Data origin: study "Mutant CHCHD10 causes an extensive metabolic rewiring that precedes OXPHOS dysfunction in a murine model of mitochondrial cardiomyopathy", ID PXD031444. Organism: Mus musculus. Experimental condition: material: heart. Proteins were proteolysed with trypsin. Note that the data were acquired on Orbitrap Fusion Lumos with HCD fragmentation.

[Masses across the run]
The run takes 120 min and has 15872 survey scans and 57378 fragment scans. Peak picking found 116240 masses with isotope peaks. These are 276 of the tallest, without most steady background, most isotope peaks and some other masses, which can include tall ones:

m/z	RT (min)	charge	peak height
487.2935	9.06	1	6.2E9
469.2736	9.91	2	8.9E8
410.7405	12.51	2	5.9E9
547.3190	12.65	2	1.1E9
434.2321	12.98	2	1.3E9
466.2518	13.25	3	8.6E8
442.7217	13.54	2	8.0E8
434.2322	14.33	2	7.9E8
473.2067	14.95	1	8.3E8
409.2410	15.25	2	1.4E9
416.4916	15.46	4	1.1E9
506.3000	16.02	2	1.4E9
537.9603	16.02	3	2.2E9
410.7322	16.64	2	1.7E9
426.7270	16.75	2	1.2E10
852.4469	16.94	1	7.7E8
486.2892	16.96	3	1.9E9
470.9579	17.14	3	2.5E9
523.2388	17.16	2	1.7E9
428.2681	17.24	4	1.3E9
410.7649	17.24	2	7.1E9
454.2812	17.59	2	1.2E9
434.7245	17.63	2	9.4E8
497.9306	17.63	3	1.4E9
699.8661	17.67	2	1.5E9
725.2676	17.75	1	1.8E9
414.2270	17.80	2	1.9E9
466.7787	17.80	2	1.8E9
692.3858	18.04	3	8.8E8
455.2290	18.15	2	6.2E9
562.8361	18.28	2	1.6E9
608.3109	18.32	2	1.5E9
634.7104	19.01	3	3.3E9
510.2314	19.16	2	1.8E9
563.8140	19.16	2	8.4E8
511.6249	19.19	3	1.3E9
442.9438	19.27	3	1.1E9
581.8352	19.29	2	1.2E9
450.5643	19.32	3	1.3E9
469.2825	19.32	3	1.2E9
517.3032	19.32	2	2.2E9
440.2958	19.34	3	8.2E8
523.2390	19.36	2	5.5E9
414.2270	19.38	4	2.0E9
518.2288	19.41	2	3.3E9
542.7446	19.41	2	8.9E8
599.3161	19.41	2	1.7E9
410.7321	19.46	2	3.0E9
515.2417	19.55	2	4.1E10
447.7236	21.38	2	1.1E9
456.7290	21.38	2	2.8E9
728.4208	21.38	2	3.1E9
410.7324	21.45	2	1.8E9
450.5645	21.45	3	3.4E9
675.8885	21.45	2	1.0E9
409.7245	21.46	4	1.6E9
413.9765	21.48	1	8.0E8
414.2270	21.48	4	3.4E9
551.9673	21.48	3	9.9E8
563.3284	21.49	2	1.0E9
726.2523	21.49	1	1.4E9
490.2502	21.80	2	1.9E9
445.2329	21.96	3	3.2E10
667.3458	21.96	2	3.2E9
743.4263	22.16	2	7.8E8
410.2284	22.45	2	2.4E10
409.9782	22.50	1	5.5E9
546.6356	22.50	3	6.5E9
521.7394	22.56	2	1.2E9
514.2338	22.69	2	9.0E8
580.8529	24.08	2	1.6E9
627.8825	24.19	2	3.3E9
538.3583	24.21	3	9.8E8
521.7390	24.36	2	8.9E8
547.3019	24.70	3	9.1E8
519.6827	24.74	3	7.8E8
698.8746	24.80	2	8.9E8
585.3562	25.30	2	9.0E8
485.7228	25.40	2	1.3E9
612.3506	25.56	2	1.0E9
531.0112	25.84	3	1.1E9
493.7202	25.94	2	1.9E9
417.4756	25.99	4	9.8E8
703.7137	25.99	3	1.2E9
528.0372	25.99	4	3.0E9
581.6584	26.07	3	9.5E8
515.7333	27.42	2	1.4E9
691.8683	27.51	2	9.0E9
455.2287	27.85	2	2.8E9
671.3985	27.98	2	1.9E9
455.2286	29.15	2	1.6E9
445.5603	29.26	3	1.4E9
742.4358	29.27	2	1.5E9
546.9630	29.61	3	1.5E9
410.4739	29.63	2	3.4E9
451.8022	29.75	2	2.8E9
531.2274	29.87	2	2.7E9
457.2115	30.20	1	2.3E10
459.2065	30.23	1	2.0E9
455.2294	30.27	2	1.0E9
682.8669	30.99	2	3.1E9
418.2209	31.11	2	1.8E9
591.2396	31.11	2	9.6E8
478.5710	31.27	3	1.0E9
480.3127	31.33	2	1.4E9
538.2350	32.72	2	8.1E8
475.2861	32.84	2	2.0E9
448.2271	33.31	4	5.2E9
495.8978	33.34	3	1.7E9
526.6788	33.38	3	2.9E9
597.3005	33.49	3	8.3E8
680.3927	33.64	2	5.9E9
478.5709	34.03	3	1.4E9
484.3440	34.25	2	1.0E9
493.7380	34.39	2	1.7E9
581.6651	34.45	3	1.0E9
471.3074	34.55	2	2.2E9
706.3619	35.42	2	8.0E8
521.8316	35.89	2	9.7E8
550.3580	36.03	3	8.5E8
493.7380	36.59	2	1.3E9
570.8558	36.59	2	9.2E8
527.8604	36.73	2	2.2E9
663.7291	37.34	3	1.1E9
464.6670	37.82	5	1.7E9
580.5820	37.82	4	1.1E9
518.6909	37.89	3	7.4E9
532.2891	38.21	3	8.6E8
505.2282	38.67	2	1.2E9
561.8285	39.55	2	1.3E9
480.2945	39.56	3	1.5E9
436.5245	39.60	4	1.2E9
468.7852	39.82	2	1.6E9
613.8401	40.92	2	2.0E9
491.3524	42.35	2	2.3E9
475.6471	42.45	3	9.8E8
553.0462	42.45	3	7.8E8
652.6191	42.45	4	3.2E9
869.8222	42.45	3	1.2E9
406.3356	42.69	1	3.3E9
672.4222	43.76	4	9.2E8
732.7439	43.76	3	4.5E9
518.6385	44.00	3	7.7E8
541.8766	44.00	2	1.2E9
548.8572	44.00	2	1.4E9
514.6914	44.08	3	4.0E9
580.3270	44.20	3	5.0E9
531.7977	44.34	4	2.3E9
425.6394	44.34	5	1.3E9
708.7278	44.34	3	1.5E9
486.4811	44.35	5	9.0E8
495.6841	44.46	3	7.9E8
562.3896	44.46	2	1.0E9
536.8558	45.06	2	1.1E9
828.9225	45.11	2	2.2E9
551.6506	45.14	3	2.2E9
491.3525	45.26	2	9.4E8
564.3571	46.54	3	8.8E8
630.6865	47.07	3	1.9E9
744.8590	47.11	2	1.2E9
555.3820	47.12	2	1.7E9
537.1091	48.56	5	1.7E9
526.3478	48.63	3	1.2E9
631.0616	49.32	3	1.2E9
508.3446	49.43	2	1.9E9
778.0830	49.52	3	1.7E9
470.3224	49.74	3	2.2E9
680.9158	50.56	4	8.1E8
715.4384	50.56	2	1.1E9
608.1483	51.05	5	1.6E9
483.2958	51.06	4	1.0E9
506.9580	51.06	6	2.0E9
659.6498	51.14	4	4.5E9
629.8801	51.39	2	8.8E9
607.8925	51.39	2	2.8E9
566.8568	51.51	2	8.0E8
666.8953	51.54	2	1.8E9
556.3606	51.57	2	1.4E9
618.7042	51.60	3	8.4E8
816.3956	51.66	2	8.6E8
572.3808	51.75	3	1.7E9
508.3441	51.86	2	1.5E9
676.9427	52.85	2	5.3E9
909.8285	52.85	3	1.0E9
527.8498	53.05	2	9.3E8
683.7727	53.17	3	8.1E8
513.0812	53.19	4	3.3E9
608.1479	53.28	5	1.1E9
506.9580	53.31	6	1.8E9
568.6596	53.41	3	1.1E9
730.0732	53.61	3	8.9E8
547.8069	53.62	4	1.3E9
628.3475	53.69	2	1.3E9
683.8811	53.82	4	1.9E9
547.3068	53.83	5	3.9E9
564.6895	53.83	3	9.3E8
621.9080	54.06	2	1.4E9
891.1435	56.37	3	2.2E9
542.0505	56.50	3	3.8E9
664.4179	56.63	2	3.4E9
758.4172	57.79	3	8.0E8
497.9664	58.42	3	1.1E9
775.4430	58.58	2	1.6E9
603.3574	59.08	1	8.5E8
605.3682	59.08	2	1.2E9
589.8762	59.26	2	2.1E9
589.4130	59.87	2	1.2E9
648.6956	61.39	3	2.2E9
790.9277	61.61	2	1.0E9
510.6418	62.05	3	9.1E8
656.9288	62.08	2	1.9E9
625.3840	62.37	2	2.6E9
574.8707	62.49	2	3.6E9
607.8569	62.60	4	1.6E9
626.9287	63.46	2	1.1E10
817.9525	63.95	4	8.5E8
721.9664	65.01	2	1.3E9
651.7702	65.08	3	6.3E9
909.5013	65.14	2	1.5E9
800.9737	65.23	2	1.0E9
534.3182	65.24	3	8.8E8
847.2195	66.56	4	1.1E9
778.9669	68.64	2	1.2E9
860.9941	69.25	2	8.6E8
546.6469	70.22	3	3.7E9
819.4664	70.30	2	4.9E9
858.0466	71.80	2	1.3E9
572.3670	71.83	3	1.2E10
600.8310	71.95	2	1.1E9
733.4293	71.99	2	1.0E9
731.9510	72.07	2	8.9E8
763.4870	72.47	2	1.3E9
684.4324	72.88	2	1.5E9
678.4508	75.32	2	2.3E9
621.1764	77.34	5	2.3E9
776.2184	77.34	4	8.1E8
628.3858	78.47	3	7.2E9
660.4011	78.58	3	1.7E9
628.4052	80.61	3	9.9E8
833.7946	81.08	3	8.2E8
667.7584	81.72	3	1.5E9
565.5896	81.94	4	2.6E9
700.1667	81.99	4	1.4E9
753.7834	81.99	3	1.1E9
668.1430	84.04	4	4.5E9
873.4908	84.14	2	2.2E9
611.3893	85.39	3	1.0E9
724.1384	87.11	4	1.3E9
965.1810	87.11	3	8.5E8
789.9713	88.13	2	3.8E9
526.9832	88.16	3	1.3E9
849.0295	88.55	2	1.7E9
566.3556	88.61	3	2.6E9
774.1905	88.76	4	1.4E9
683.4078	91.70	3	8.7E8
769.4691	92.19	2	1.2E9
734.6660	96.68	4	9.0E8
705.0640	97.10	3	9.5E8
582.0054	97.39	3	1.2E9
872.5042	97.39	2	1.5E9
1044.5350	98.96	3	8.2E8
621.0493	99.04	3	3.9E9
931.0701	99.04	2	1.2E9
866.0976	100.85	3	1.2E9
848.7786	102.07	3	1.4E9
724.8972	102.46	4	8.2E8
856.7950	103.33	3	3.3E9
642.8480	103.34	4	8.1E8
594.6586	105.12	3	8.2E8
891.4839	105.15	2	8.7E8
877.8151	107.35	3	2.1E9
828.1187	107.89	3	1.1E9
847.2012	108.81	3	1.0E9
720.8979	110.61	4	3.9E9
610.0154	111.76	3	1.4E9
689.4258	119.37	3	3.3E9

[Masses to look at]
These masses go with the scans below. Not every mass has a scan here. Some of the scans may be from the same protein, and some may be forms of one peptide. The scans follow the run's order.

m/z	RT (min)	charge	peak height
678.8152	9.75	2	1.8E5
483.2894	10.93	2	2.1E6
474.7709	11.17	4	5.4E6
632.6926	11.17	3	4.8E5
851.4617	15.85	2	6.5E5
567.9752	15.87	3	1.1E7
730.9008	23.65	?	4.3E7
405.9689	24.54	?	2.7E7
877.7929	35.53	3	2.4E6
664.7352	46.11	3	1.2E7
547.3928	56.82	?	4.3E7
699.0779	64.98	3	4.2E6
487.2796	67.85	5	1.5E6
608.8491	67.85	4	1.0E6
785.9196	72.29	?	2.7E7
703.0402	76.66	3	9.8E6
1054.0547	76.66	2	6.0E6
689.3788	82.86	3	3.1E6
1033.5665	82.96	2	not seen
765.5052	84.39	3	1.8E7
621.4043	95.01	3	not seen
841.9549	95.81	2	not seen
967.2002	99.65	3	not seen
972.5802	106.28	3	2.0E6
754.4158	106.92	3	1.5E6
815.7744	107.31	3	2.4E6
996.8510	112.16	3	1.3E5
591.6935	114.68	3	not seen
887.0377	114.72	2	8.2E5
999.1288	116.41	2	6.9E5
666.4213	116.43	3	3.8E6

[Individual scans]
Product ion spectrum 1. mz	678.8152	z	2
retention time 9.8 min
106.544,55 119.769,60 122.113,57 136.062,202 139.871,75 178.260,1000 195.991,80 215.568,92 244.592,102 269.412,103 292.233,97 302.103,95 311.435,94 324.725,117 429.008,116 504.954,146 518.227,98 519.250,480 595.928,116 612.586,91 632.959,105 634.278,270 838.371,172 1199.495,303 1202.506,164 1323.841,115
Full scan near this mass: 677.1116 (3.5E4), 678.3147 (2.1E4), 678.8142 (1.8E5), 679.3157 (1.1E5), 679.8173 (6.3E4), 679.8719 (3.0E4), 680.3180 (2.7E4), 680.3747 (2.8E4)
Putative peptide: [+304.2071]-SSEDDGASER, probability 0.60
Assignments:
y5: 519.25
y6: 634.28
b5: 838.37

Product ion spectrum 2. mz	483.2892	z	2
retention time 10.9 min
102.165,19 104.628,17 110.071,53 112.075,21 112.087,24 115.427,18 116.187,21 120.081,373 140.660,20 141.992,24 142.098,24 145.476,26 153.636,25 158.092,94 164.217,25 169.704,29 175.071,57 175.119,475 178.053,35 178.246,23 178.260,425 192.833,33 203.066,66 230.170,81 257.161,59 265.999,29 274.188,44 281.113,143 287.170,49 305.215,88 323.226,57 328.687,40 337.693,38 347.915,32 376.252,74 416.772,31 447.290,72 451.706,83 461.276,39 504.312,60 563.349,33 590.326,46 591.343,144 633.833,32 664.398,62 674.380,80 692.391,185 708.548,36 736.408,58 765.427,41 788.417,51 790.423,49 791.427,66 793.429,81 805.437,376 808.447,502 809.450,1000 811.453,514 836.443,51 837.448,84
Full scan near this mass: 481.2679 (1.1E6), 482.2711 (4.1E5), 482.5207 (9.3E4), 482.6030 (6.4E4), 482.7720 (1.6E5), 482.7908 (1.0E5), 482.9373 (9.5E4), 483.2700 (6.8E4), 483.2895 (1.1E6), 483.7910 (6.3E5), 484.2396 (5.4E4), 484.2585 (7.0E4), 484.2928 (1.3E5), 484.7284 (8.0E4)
Putative peptide: [+304.2071]-AAGSTVR, probability 0.99
Assignments:
y1: 175.12
b5: 692.39
b4: 591.34
y1-NH3: 158.09
whole tag: 305.22
b5-H2O: 674.38
b1: 376.25
b2: 447.29
a5: 664.40
b3: 504.31
y2-NH3: 257.16
y6: 590.33
y2: 274.19
a4: 563.35
imm. R-NH3: 112.09

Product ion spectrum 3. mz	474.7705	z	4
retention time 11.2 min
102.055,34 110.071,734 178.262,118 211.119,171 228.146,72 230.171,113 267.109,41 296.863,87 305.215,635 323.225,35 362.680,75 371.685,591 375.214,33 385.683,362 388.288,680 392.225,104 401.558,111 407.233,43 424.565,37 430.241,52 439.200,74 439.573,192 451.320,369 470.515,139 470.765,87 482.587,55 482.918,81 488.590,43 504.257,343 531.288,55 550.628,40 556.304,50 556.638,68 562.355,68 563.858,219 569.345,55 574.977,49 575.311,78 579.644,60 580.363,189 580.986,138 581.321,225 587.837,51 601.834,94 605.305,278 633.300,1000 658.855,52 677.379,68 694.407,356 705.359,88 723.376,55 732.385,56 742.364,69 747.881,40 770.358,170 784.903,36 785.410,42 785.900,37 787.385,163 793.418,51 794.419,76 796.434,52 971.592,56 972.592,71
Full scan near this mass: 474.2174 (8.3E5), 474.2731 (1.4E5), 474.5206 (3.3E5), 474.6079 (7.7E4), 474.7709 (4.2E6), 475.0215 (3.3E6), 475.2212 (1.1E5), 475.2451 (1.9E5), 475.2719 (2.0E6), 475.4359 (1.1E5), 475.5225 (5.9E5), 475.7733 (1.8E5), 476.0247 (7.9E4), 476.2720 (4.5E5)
Putative peptide: ARFEEHK[+304.2071]NEK[+304.2071], probability 0.99
Assignments:
b5: 633.30
imm. H: 110.07
whole tag: 305.22
y1: 451.32
b6 2+: 385.68
y3: 694.41
b4: 504.26
a5: 605.31
y4 2+: 563.86
b8 3+: 439.57
y2: 580.36
b2-NH3: 211.12
b6: 770.36
parent-NH3 4+: 470.52
b7 3+: 401.56
b7 2+: 601.83
parent-NH3 4+ 13C: 470.77
b9 3+ 13C: 482.92
b2: 228.15
a6: 742.36
y2-H2O: 562.36
y3-NH3: 677.38
b9 3+: 482.59
b9 2+: 723.38
b8 2+: 658.86
int. EH: 267.11
imm. E: 102.06
b3: 375.21

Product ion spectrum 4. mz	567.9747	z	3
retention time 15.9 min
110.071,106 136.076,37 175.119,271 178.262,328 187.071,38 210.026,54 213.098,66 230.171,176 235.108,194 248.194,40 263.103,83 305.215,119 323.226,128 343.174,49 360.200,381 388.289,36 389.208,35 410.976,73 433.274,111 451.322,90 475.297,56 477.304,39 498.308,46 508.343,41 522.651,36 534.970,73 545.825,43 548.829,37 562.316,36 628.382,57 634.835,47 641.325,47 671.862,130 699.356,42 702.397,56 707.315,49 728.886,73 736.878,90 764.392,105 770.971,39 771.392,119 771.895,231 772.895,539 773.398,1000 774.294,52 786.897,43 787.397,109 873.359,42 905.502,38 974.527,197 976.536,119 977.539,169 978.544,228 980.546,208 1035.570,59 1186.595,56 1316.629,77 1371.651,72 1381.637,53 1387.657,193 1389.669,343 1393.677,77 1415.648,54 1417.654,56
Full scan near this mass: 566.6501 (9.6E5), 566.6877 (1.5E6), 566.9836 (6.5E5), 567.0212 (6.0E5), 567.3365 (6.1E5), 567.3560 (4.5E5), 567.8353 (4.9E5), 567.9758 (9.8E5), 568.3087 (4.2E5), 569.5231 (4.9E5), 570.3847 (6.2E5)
Putative peptide: [+304.2071]-EK[+304.2071]ETMDNAR, probability 0.98
Assignments:
y3: 360.20
y1: 175.12
b6 2+: 671.86
whole tag: 305.22
b7 2+: 728.89
y3-NH3: 343.17
y6: 707.32
y8 2+: 634.84
b3 2+: 498.31
b4 2+: 548.83

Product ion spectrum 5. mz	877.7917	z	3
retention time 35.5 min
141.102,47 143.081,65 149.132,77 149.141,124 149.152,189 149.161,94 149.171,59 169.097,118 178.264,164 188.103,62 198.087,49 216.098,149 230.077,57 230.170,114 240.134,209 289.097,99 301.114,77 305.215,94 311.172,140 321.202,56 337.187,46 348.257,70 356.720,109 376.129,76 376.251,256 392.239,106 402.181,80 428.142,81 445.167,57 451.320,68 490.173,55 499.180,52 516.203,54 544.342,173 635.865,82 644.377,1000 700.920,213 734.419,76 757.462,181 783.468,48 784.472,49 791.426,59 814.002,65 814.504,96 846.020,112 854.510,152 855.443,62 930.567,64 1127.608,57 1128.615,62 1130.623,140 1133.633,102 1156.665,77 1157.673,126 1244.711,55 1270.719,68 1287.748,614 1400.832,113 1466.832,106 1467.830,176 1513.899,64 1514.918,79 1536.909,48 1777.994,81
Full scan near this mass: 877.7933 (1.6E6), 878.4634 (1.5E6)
Putative peptide: NTNDANSC[+57.0215]QIIIPQNQVNRK[+304.2071], probability 0.90
Assignments:
y8 2+: 644.38
y8: 1287.75
y9 2+: 700.92
y10 2+: 757.46
b2: 216.10
y9: 1400.83
y11 2+ 13C: 814.50
whole tag: 305.22
y8-NH3 2+: 635.87
b4-NH3: 428.14
int. C[+57.0215]QI: 402.18
int. NDA: 301.11
int. SC[+57.0215]Q: 376.13
y1: 451.32
y8-NH3: 1270.72
y11 2+: 814.00
a2: 188.10
b4: 445.17
int. NSC[+57.0215]Q: 490.17
b5: 516.20
b5-NH3: 499.18
b2-H2O: 198.09

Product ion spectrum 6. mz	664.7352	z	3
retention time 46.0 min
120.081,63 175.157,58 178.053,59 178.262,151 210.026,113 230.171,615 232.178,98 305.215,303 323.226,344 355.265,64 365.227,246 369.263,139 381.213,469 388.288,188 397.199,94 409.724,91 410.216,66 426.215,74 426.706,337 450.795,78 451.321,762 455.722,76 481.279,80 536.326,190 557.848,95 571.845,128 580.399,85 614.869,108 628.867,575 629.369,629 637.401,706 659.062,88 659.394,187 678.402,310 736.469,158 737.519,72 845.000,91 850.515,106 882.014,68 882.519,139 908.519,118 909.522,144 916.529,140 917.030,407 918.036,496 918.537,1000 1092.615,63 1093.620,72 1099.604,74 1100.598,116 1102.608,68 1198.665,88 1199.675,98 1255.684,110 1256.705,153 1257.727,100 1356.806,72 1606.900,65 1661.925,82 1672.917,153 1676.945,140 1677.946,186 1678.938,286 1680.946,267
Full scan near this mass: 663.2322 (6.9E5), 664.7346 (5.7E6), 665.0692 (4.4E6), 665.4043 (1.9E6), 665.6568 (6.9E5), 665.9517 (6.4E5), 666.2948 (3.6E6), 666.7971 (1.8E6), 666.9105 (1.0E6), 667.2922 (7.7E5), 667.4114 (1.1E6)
Putative peptide: [+304.2071]-K[+304.2071]YGNANVWK[+304.2071], probability 0.99
Assignments:
y1: 451.32
y2: 637.40
b6 2+ 13C: 629.37
b6 2+: 628.87
b7 2+: 678.40
whole tag: 305.22
b4 2+: 536.33
parent-NH3 3+ 13C: 659.39
y3: 736.47
b1 2+: 369.26
b5 2+: 571.85
y8: 1255.68
y4: 850.52
parent-NH3 3+: 659.06
b2 2+: 450.80
y7 13C: 1093.62
b1: 737.52
y7: 1092.62

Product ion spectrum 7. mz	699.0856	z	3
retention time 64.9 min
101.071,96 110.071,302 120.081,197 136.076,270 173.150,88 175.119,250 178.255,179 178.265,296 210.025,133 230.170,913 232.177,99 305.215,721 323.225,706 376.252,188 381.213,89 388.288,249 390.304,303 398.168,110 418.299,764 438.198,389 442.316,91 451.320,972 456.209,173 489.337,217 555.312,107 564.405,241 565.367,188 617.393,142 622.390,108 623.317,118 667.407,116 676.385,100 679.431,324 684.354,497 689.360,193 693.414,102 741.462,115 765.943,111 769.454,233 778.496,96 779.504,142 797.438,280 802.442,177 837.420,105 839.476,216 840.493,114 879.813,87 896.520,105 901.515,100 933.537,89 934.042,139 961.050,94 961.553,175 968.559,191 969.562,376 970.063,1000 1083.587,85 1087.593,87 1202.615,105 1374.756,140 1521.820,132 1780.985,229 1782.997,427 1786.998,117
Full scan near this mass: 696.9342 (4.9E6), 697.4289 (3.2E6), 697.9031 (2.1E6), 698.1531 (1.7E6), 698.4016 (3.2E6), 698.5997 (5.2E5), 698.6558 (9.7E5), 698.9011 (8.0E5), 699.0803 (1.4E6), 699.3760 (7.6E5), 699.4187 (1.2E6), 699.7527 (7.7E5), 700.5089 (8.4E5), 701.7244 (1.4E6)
Putative peptide: [+304.2071]-IFGFANEEK[+304.2071]K[+304.2071], probability 0.99
Assignments:
y1: 451.32
b1: 418.30
whole tag: 305.22
a1: 390.30
b4: 769.45
y9 2+: 839.48
imm. F: 120.08
b2: 565.37
a4: 741.46
b5: 840.49
y8 2+: 765.94
b3: 622.39
parent-NH3 3+: 693.41
y2 2+: 442.32
b7: 1083.59

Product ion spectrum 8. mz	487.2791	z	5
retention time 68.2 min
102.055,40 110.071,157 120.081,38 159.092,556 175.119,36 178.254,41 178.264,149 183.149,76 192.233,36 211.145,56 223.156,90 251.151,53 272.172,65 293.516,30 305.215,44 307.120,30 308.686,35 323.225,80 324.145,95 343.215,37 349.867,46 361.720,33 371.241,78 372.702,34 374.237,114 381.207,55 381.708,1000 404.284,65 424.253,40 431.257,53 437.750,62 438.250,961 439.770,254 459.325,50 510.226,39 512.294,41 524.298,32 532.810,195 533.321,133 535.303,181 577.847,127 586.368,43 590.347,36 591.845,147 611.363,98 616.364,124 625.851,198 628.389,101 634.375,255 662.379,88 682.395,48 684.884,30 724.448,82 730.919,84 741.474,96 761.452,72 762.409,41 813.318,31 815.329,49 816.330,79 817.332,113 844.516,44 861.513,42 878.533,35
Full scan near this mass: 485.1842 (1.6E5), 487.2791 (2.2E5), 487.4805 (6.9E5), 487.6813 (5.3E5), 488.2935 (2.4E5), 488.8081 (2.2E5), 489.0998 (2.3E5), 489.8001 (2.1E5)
Putative peptide: [+304.2071]-REGDLPPLWWHIVTRPR, probability 0.99
Assignments:
b4 2+: 381.71
b5 2+: 438.25
imm. W: 159.09
y7 2+: 439.77
y9 2+: 625.85
y8 2+: 532.81
b7 2+: 535.30
imm. H: 110.07
b8 2+: 591.85
y5: 628.39
y5-NH3: 611.36
y6: 741.47
int. WH: 324.15
int. HI-CO: 223.16
y11 2+: 730.92
y6-NH3: 724.45
y6 2+: 371.24
int. LP-CO: 183.15
y2: 272.17
int. LP: 211.15
int. HI: 251.15
y7-NH3 2+: 431.26
y10 2+: 682.40
whole tag: 305.22
y7-NH3: 861.51
y4-NH3: 512.29
b4: 762.41
imm. E: 102.06
int. WWH: 510.23
y1: 175.12
y7: 878.53
b4-H2O 2+: 372.70
y8-NH3 2+: 524.30
y7 3+: 293.52
b9 2+: 684.88

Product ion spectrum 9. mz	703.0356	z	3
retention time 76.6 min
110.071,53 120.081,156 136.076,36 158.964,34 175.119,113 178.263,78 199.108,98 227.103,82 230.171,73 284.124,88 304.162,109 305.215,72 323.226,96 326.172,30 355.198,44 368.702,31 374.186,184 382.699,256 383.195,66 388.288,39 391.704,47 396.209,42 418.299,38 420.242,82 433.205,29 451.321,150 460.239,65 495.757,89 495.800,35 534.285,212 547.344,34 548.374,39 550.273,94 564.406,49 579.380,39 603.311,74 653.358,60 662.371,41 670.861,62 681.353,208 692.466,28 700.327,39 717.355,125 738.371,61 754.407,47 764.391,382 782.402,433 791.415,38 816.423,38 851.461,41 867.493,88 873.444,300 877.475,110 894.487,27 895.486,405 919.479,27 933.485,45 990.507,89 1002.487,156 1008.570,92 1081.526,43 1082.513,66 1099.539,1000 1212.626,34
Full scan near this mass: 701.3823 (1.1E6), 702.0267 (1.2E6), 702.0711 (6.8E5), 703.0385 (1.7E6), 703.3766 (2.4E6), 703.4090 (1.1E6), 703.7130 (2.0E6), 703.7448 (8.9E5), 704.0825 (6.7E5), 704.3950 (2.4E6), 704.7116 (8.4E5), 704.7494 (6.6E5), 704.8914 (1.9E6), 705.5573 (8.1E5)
Putative peptide: [+304.2071]-DNFTLIPEGVNGIEER, probability 0.90
Assignments:
y10: 1099.54
b4: 782.40
b5: 895.49
b4-H2O: 764.39
y8: 873.44
b2: 534.29
b3: 681.35
y9: 1002.49
imm. F: 120.08
y6: 717.36
y1: 175.12
b5-H2O: 877.48
y2: 304.16
int. PE-CO: 199.11
y10 2+: 550.27
b6: 1008.57
int. PEG: 284.12
a5: 867.49
int. PE: 227.10
b1: 420.24
y5: 603.31
whole tag: 305.22
y10-NH3: 1082.51
int. PEGV: 383.20
a3: 653.36
a4: 754.41
y10-H2O: 1081.53
y6-NH3: 700.33
y7: 816.42
y11: 1212.63
y3: 433.21

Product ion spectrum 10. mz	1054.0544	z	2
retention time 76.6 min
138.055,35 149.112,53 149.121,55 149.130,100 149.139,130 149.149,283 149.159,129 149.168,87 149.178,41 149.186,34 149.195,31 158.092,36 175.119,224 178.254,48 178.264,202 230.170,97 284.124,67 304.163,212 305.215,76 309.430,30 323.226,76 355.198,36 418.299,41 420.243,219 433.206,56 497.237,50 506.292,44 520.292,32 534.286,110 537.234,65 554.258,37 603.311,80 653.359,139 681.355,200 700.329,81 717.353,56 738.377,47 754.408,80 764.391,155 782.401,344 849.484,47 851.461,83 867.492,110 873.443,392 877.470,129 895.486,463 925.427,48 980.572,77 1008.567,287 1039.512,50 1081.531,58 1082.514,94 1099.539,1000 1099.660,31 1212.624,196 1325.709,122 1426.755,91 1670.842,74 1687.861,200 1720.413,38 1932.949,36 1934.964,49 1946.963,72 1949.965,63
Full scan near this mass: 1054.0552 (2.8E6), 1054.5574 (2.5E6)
The same neutral mass as scan 9, at another charge and at about the same time. Recurring here: scan 9's y1, y2, y3, y5, y6, y8, y10 and y11.
Putative peptide: [+304.2071]-DNFTLIPEGVNGIEER, probability 0.99
Assignments:
y10: 1099.54
b5: 895.49
y8: 873.44
b4: 782.40
b6: 1008.57
y1: 175.12
b1: 420.24
y2: 304.16
y15: 1687.86
b3: 681.36
y11: 1212.62
b4-H2O: 764.39
a3: 653.36
b5-H2O: 877.47
y12: 1325.71
b2: 534.29
a5: 867.49
y10-NH3: 1082.51
y13: 1426.76
y6-NH3: 700.33
y5: 603.31
a4: 754.41
a6: 980.57
whole tag: 305.22
y15-NH3: 1670.84
int. PEG: 284.12
y10-H2O: 1081.53
y6: 717.35
y3: 433.21
int. PEGVN: 497.24
a2: 506.29
int. PEGVNG: 554.26
y1-NH3: 158.09

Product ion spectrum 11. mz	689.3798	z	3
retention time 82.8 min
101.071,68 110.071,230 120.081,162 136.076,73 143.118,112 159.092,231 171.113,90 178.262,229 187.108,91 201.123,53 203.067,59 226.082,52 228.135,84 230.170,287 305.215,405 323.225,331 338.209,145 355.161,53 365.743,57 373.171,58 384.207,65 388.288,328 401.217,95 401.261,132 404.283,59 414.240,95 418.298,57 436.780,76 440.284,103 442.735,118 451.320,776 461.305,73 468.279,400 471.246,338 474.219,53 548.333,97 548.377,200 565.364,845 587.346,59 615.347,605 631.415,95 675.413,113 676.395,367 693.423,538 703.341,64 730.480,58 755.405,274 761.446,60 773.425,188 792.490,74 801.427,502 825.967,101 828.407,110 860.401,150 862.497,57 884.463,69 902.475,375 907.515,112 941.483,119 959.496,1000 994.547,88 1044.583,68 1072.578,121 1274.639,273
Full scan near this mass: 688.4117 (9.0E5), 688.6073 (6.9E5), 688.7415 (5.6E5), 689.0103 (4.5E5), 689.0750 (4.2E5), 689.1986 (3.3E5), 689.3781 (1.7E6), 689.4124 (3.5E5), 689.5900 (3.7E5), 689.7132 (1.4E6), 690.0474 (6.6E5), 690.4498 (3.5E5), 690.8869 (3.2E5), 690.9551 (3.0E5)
Putative peptide: [+304.2071]-YFWTGLSDVQNK[+304.2071], probability 0.99
Assignments:
b5: 959.50
y2: 565.36
y1: 451.32
b2: 615.35
y3: 693.42
b3: 801.43
whole tag: 305.22
b1: 468.28
b4: 902.48
y3-NH3: 676.40
b8: 1274.64
imm. W: 159.09
a3: 773.43
imm. F: 120.08
b6: 1072.58
b5-H2O: 941.48
y3-H2O: 675.41
y5: 907.52
int. GL-CO: 143.12
a1: 440.28
y2-NH3: 548.33
int. GL: 171.11
y6: 994.55
int. VQ: 228.14
y4: 792.49
imm. Y: 136.08
b4-H2O: 884.46
imm. Q: 101.07
a6: 1044.58
a2: 587.35
int. SD: 203.07
int. GLSD: 373.17
int. LS: 201.12

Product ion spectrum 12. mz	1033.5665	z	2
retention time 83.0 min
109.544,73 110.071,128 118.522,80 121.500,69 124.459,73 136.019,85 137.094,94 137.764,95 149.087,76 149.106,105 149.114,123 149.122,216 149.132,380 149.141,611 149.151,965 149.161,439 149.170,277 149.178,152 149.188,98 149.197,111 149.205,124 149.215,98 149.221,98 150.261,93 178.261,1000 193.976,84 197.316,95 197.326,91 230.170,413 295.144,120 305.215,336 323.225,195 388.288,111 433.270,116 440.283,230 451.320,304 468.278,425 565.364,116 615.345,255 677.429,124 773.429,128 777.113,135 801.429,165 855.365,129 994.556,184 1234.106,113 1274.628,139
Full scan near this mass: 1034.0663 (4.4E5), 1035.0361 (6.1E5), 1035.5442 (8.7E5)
The same neutral mass as scan 11, in a different charge state and at about the same time. Recurring here: that scan's b1, b2, b3, b8, y1, y2 and y6.
Putative peptide: [+304.2071]-YFWTGLSDVQNK[+304.2071], probability 0.99
Assignments:
b1: 468.28
whole tag: 305.22
y1: 451.32
b2: 615.35
a1: 440.28
y6: 994.56
b3: 801.43
b8: 1274.63
a3: 773.43
y2: 565.36

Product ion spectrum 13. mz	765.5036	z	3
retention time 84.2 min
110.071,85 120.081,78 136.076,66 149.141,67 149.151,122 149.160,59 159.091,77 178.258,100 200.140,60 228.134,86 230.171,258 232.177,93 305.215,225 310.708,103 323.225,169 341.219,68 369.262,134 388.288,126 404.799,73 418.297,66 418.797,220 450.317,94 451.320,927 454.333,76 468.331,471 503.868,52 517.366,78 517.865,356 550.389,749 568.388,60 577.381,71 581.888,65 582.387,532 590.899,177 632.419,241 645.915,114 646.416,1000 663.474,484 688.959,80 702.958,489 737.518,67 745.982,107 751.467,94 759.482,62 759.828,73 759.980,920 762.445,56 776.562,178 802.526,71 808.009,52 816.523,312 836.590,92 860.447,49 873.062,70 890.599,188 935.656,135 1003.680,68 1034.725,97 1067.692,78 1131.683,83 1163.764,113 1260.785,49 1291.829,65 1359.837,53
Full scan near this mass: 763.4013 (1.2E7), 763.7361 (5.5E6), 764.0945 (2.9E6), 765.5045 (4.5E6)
Putative peptide: [+304.2071]-K[+304.2071]VVVEQLNLLVK[+304.2071], probability 0.99
Assignments:
b6 2+: 646.42
y1: 451.32
b8 2+: 759.98
y2: 550.39
b5 2+: 582.39
b7 2+: 702.96
y3: 663.47
b3 2+: 468.33
b4 2+: 517.87
b9 2+: 816.52
whole tag: 305.22
b2 2+: 418.80
y5: 890.60
y4: 776.56
b3: 935.66
b1 2+: 369.26
b5: 1163.76
b4: 1034.73
b8-NH3 2+: 751.47
b2: 836.59
int. LN: 228.13
parent-NH3 3+: 759.83
b10 2+: 873.06
int. LNL: 341.22
y6: 1003.68
b1: 737.52
b6: 1291.83
int. LN-CO: 200.14
b9-NH3 2+: 808.01
y8: 1260.79

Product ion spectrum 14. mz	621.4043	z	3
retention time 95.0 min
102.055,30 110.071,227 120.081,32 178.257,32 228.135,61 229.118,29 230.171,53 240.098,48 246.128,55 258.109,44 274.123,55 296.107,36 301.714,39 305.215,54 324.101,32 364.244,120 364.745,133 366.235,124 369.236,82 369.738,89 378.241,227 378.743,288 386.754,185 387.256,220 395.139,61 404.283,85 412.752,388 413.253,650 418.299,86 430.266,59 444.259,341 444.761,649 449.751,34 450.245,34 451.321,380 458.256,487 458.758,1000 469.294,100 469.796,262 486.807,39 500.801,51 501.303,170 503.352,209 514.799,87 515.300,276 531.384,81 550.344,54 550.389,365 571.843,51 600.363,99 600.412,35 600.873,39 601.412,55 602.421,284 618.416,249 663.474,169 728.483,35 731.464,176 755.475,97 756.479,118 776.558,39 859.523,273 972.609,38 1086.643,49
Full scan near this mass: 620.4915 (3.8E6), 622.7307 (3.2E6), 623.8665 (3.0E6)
Compared with scan 13, the neutral mass is about 432.30 Da lighter. Shared peaks include that scan's y1, y2, y3 and y4. Moved by the same mass: scan 13's b2 to 404.28 (b1 here), b3 to 503.35 (b2 here), b4 to 602.42 (b3 here), b5 to 731.46 (b4 here), b6 to 859.52 (b5 here).
Putative peptide: [+304.2071]-VVVEQLNLLVK[+304.2071], probability 0.99
Assignments:
y1: 451.32
y2: 550.39
b3: 602.42
b5: 859.52
b2: 503.35
b4: 731.46
y3: 663.47
b1: 404.28
whole tag: 305.22
b7: 1086.64
y4: 776.56
b6: 972.61
imm. E: 102.06

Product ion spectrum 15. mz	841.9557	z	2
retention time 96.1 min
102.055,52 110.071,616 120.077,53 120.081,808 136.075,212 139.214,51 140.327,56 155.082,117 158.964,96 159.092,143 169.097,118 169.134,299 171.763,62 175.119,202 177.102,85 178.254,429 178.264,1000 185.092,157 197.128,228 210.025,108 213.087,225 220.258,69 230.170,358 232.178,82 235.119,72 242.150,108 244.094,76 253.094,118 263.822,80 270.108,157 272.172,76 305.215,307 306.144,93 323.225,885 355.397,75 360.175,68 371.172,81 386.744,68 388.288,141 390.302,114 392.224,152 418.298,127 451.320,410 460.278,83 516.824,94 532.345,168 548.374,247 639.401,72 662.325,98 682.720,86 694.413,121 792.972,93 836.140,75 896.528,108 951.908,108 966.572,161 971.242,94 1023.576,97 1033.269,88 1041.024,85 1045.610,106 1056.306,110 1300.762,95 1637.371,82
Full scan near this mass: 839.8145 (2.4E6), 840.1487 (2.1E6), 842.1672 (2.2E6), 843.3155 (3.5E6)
Putative peptide: unassigned

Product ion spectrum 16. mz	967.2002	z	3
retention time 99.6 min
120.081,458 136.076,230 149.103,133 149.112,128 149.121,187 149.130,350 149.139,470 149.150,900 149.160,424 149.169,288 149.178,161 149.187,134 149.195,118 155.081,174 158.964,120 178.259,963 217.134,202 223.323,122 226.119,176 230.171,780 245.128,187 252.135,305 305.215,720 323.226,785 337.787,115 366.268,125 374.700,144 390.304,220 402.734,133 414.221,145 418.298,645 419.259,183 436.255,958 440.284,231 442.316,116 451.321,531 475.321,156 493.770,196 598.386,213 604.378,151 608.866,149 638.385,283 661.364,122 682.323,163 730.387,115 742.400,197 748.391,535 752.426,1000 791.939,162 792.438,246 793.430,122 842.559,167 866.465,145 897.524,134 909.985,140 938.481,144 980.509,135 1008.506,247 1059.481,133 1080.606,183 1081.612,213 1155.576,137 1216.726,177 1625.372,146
Putative peptide: [+304.2071]-NGGQSPYFIGMLISMDK[+304.2071]K[+304.2071] with an M+1 precursor, probability 0.85
Assignments:
whole tag: 305.22
b5: 748.39
y1: 451.32
imm. F: 120.08
b7: 1008.51
imm. Y: 136.08
b1: 419.26
y5: 1216.73
y5 2+: 608.87
b8: 1155.58
a7: 980.51
b4: 661.36
y2 2+: 442.32
b5-H2O: 730.39

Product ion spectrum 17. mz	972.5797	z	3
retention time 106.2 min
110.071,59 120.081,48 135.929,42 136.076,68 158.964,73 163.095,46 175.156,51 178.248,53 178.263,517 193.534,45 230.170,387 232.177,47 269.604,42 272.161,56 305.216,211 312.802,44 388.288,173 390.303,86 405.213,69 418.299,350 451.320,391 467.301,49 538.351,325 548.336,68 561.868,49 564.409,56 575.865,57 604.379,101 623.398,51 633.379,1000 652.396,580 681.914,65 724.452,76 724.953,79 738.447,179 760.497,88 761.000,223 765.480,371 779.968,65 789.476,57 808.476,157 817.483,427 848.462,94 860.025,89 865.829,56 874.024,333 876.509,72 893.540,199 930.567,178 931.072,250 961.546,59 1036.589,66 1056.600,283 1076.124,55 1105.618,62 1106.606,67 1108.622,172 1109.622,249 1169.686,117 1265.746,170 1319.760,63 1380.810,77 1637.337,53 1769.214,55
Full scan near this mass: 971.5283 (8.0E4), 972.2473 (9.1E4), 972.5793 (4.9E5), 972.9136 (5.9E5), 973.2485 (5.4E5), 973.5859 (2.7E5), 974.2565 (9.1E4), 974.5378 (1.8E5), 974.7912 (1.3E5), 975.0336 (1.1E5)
Putative peptide: [+304.2071]-LWNK[+304.2071]DPLTGILYQINSK[+304.2071], probability 0.99
Assignments:
b5 2+: 633.38
y3: 652.40
b9 2+: 817.48
y1: 451.32
y4: 765.48
b1: 418.30
b10 2+: 874.02
y2: 538.35
y6: 1056.60
b11 2+ 13C: 931.07
whole tag: 305.22
y5: 893.54
b7 2+: 738.45
b11 2+: 930.57
b5: 1265.75
b9-H2O 2+: 808.48
y7: 1169.69
b2: 604.38
int. WNK[+304.2071]D: 848.46
a1: 390.30
y5-NH3: 876.51
int. LYQ: 405.21
imm. Y: 136.08
int. K[+304.2071]D: 548.34
b8-H2O 2+: 779.97
b4 2+: 575.87
int. LTG: 272.16
b13 2+: 1076.12

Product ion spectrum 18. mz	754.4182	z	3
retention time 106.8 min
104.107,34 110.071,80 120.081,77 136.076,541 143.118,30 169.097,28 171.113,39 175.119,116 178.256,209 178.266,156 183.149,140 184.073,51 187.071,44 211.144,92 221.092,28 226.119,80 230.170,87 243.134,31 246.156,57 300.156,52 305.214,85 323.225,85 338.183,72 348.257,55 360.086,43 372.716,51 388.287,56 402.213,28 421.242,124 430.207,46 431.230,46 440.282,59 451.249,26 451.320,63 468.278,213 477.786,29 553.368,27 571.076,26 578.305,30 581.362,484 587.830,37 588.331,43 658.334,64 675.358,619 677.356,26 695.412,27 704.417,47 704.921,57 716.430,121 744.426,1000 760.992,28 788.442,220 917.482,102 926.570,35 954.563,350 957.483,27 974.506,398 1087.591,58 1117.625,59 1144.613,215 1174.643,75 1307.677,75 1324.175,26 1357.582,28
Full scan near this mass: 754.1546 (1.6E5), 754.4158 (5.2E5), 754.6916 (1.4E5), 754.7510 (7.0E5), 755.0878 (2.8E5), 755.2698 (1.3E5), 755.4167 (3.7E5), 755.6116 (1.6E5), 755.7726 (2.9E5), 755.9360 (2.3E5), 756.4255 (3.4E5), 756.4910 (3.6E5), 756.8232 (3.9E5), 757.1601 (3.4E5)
Putative peptide: [+304.2071]-YLYPLYGLGELPQGFAR, probability 0.99
Assignments:
b3: 744.43
y6: 675.36
imm. Y: 136.08
b2: 581.36
y9: 974.51
b5: 954.56
y7: 788.44
y11: 1144.61
b1: 468.28
int. PL-CO: 183.15
a3: 716.43
y1: 175.12
y8: 917.48
int. PL: 211.14
whole tag: 305.21
int. PQ: 226.12
imm. F: 120.08
b7: 1174.64
y12: 1307.68
y6 2+: 338.18
y6-NH3: 658.33
b6: 1117.63
a1: 440.28
y10: 1087.59
y2: 246.16
int. LGE: 300.16
int. PQGF: 430.21
int. PLYG: 431.23
int. GE: 187.07
int. GL: 171.11
a5: 926.57
int. EL: 243.13
int. GL-CO: 143.12
y5: 578.31
int. YG: 221.09
y9-NH3: 957.48
a2: 553.37

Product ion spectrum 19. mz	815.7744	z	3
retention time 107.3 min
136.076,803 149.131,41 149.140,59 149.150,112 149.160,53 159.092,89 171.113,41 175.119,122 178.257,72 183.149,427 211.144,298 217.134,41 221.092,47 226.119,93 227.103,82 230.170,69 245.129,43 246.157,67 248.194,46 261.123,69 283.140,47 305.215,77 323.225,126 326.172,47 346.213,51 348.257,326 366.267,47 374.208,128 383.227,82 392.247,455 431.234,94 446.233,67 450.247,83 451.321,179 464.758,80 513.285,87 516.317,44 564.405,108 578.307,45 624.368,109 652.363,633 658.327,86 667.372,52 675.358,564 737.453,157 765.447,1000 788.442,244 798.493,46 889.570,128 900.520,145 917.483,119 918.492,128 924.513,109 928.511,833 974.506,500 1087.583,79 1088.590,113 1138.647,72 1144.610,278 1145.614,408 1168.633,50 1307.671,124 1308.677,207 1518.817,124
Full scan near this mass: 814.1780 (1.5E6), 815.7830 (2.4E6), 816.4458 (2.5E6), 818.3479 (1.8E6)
Relative to scan 18, this peptide measures about 184.07 Da heavier. Shared peaks include that scan's y5, y6, y7, y8, y9, y10, y11 and y12. Shifted by that mass: that scan's b2 to 765.45 (b4 here), b3 to 928.51 (b5 here), b5 to 1138.65 (b7 here).
Putative peptide: [+304.2071]-SPYLYPLYGLGELPQGFAR, probability 0.99
Assignments:
b4: 765.45
b5: 928.51
imm. Y: 136.08
b3: 652.36
y6: 675.36
y9: 974.51
b1: 392.25
int. PL-CO: 183.15
int. PL: 211.14
y11: 1144.61
y7: 788.44
a4: 737.45
a5: 900.52
y8 13C: 918.49
int. PYL: 374.21
y12: 1307.67
y1: 175.12
y8: 917.48
a3: 624.37
int. PQ: 226.12
y6-NH3: 658.33
y4: 450.25
y10: 1087.58
whole tag: 305.22
b7: 1138.65
int. PY: 261.12
y2: 246.16
int. YG: 221.09
int. PQG: 283.14
y5: 578.31
int. GL: 171.11

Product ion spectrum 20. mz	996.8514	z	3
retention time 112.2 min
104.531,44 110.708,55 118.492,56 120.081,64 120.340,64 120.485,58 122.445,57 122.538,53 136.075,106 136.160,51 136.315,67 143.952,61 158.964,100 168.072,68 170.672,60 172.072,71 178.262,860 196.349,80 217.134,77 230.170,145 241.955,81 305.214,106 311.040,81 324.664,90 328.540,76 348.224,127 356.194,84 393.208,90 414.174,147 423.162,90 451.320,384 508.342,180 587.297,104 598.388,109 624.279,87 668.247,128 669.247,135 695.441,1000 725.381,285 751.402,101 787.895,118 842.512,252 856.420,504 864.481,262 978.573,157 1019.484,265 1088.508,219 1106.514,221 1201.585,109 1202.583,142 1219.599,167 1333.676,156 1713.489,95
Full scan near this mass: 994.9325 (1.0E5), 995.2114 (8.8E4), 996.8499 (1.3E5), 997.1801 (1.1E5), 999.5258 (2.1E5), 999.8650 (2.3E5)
Putative peptide: [+304.2071]-GYEAMYSLLGNANGAVC[+57.0215]AFPFK[+304.2071], probability 0.90
Assignments:
y3: 695.44
b5: 856.42
y1: 451.32
b4: 725.38
b6: 1019.48
y4: 842.51
b7: 1106.51
b7-H2O: 1088.51
b8: 1219.60
b8-H2O 13C: 1202.58
y3 2+: 348.22
b8-H2O: 1201.59
y2: 598.39
imm. Y: 136.08
whole tag: 305.21
int. LGNA: 356.19
int. GN: 172.07
imm. F: 120.08

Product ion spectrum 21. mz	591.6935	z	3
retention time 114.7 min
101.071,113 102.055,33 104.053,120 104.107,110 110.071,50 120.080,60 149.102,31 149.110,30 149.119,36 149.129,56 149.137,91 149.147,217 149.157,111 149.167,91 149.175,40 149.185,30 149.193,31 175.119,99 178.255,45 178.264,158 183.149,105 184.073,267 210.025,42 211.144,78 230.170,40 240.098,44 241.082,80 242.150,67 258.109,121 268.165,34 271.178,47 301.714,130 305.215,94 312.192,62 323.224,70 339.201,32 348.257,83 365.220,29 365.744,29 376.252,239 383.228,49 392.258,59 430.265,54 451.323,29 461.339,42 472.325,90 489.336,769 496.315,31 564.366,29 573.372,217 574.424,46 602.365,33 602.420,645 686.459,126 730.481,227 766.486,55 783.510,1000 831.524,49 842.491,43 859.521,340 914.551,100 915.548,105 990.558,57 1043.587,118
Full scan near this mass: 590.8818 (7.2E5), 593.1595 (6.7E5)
Putative peptide: [+304.2071]-ALLQEMPLTALLR, probability 0.99
Assignments:
y7: 783.51
b2: 489.34
b3: 602.42
b5: 859.52
b1: 376.25
b4: 730.48
y5: 573.37
y6: 686.46
int. QE: 258.11
imm. M: 104.05
y9: 1043.59
imm. Q: 101.07
int. PL-CO: 183.15
y8 13C: 915.55
y8: 914.55
y1: 175.12
whole tag: 305.22
y4: 472.33
a1: 348.26
int. PL: 211.14
int. LQ: 242.15
int. PLT: 312.19
y7 2+: 392.26
b6: 990.56
y7-NH3: 766.49
int. PLTA: 383.23
a5: 831.52
y2-NH3: 271.18
a3: 574.42
int. QE-H2O: 240.10
b5-NH3: 842.49
a2: 461.34
imm. E: 102.06
int. PLTAL: 496.32

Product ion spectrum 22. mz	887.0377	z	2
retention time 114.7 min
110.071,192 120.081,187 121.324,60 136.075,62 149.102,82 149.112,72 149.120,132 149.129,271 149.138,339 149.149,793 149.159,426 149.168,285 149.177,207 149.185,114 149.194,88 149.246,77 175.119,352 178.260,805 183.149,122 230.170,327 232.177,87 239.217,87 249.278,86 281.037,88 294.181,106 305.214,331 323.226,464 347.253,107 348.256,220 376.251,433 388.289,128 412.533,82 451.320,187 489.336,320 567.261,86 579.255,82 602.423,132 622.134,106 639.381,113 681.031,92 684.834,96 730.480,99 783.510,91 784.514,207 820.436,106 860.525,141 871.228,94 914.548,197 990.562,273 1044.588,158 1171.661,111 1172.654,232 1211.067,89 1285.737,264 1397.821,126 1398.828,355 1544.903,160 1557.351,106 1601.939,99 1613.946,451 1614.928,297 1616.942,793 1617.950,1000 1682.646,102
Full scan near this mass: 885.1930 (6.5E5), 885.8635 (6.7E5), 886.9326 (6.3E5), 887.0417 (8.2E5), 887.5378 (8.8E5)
The same neutral mass as scan 21, in a different charge state and at about the same time. The peaks in common include that scan's b1, b2, b3, b4, b6, y1, y7 and y8.
Putative peptide: [+304.2071]-ALLQEMPLTALLR, probability 0.99
Assignments:
b1: 376.25
y1: 175.12
whole tag: 305.21
b2: 489.34
b6: 990.56
a1: 348.26
y8: 914.55
b3: 602.42
y12: 1397.82
y10: 1171.66
b4: 730.48
y7: 783.51

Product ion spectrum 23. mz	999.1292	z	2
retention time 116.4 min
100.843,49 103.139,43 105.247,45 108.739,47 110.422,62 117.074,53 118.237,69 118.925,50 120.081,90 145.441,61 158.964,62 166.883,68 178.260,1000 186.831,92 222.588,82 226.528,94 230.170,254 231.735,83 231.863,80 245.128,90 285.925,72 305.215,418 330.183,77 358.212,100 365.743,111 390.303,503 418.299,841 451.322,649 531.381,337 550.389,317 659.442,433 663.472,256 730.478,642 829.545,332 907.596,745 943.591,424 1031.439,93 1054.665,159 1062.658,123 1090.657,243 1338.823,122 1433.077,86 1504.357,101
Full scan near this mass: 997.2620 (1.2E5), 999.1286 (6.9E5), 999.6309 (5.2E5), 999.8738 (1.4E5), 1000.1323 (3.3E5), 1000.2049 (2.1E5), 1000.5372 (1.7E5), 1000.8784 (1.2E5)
Putative peptide: [+304.2071]-ILQAVNFPFLVK[+304.2071], probability 0.99
Assignments:
b1: 418.30
y5: 907.60
y1: 451.32
b4: 730.48
a1: 390.30
b3: 659.44
b6: 943.59
whole tag: 305.22
b2: 531.38
b5: 829.55
y2: 550.39
y3: 663.47
b7: 1090.66
y6: 1054.67
a7: 1062.66
y9: 1338.82
int. PFL: 358.21
imm. F: 120.08
int. FP: 245.13

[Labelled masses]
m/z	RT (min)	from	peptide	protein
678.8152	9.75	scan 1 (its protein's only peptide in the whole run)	[+304.2071]-SSEDDGASER (uncertain)	Amfr, if the peptide is right (rests on one peptide)
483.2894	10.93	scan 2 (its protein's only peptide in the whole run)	[+304.2071]-AAGSTVR	Sec61b (rests on one peptide)
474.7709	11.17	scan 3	ARFEEHK[+304.2071]NEK[+304.2071]	Ndufb9
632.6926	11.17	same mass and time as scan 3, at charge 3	ARFEEHK[+304.2071]NEK[+304.2071]	Ndufb9
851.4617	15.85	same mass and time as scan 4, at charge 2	[+304.2071]-EK[+304.2071]ETMDNAR	Mrc1
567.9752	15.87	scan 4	[+304.2071]-EK[+304.2071]ETMDNAR	Mrc1
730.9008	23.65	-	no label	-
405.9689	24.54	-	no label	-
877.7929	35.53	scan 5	NTNDANSC[+57.0215]QIIIPQNQVNRK[+304.2071]	Gdi2 (or a close relative)
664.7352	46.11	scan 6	[+304.2071]-K[+304.2071]YGNANVWK[+304.2071]	Ppp2ca (or a close relative)
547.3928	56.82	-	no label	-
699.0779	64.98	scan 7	[+304.2071]-IFGFANEEK[+304.2071]K[+304.2071]	Mrc1
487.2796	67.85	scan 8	[+304.2071]-REGDLPPLWWHIVTRPR	Ndufb9
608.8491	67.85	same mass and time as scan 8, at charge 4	[+304.2071]-REGDLPPLWWHIVTRPR	Ndufb9
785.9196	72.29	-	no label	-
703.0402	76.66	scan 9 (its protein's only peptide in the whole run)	[+304.2071]-DNFTLIPEGVNGIEER	Crmp1 (or a close relative) (rests on one peptide)
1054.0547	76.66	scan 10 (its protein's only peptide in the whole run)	[+304.2071]-DNFTLIPEGVNGIEER	Crmp1 (or a close relative) (rests on one peptide)
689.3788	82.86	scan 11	[+304.2071]-YFWTGLSDVQNK[+304.2071]	Mrc1
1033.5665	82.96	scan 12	[+304.2071]-YFWTGLSDVQNK[+304.2071]	Mrc1
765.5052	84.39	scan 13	[+304.2071]-K[+304.2071]VVVEQLNLLVK[+304.2071]	Mpi
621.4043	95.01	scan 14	[+304.2071]-VVVEQLNLLVK[+304.2071]	Mpi
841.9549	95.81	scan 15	no label	-
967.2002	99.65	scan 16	[+304.2071]-NGGQSPYFIGMLISMDK[+304.2071]K[+304.2071] with an M+1 precursor	Mrc1
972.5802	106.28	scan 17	[+304.2071]-LWNK[+304.2071]DPLTGILYQINSK[+304.2071]	Mrc1
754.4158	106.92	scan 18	[+304.2071]-YLYPLYGLGELPQGFAR	Gdi2 (or a close relative)
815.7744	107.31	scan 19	[+304.2071]-SPYLYPLYGLGELPQGFAR	Gdi2 (or a close relative)
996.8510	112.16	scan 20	[+304.2071]-GYEAMYSLLGNANGAVC[+57.0215]AFPFK[+304.2071]	Mrc1
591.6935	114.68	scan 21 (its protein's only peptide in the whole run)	[+304.2071]-ALLQEMPLTALLR	RO60 (rests on one peptide)
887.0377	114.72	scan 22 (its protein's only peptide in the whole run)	[+304.2071]-ALLQEMPLTALLR	RO60 (rests on one peptide)
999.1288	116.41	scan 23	[+304.2071]-ILQAVNFPFLVK[+304.2071]	Prkaca
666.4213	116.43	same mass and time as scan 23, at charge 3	[+304.2071]-ILQAVNFPFLVK[+304.2071]	Prkaca

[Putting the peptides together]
- Scans 3 and 8: 2 peptides of NADH dehydrogenase [ubiquinone] 1 beta subcomplex subunit 9 (Ndufb9, Q9CQJ8). These scans cover residues 46-55 and 159-175 of its 179 residues.
- Scans 4, 7, 11, 12, 16, 17 and 20: 6 peptides of Macrophage mannose receptor 1 (Mrc1, Q61830). These scans cover residues 152-173, 219-235, 562-573, 817-825, 854-871 and 958-967 of its 1456 residues.
- Scans 5, 18 and 19: 3 peptides of Rab GDP dissociation inhibitor beta (Gdi2, Q61598). These scans cover residues 222-240 and 310-329 of its 445 residues. Each could also come from a close relative.
- Scans 13 and 14: 2 peptides of Mannose-6-phosphate isomerase (Mpi, Q924M7). These scans cover residues 207-218 of its 423 residues.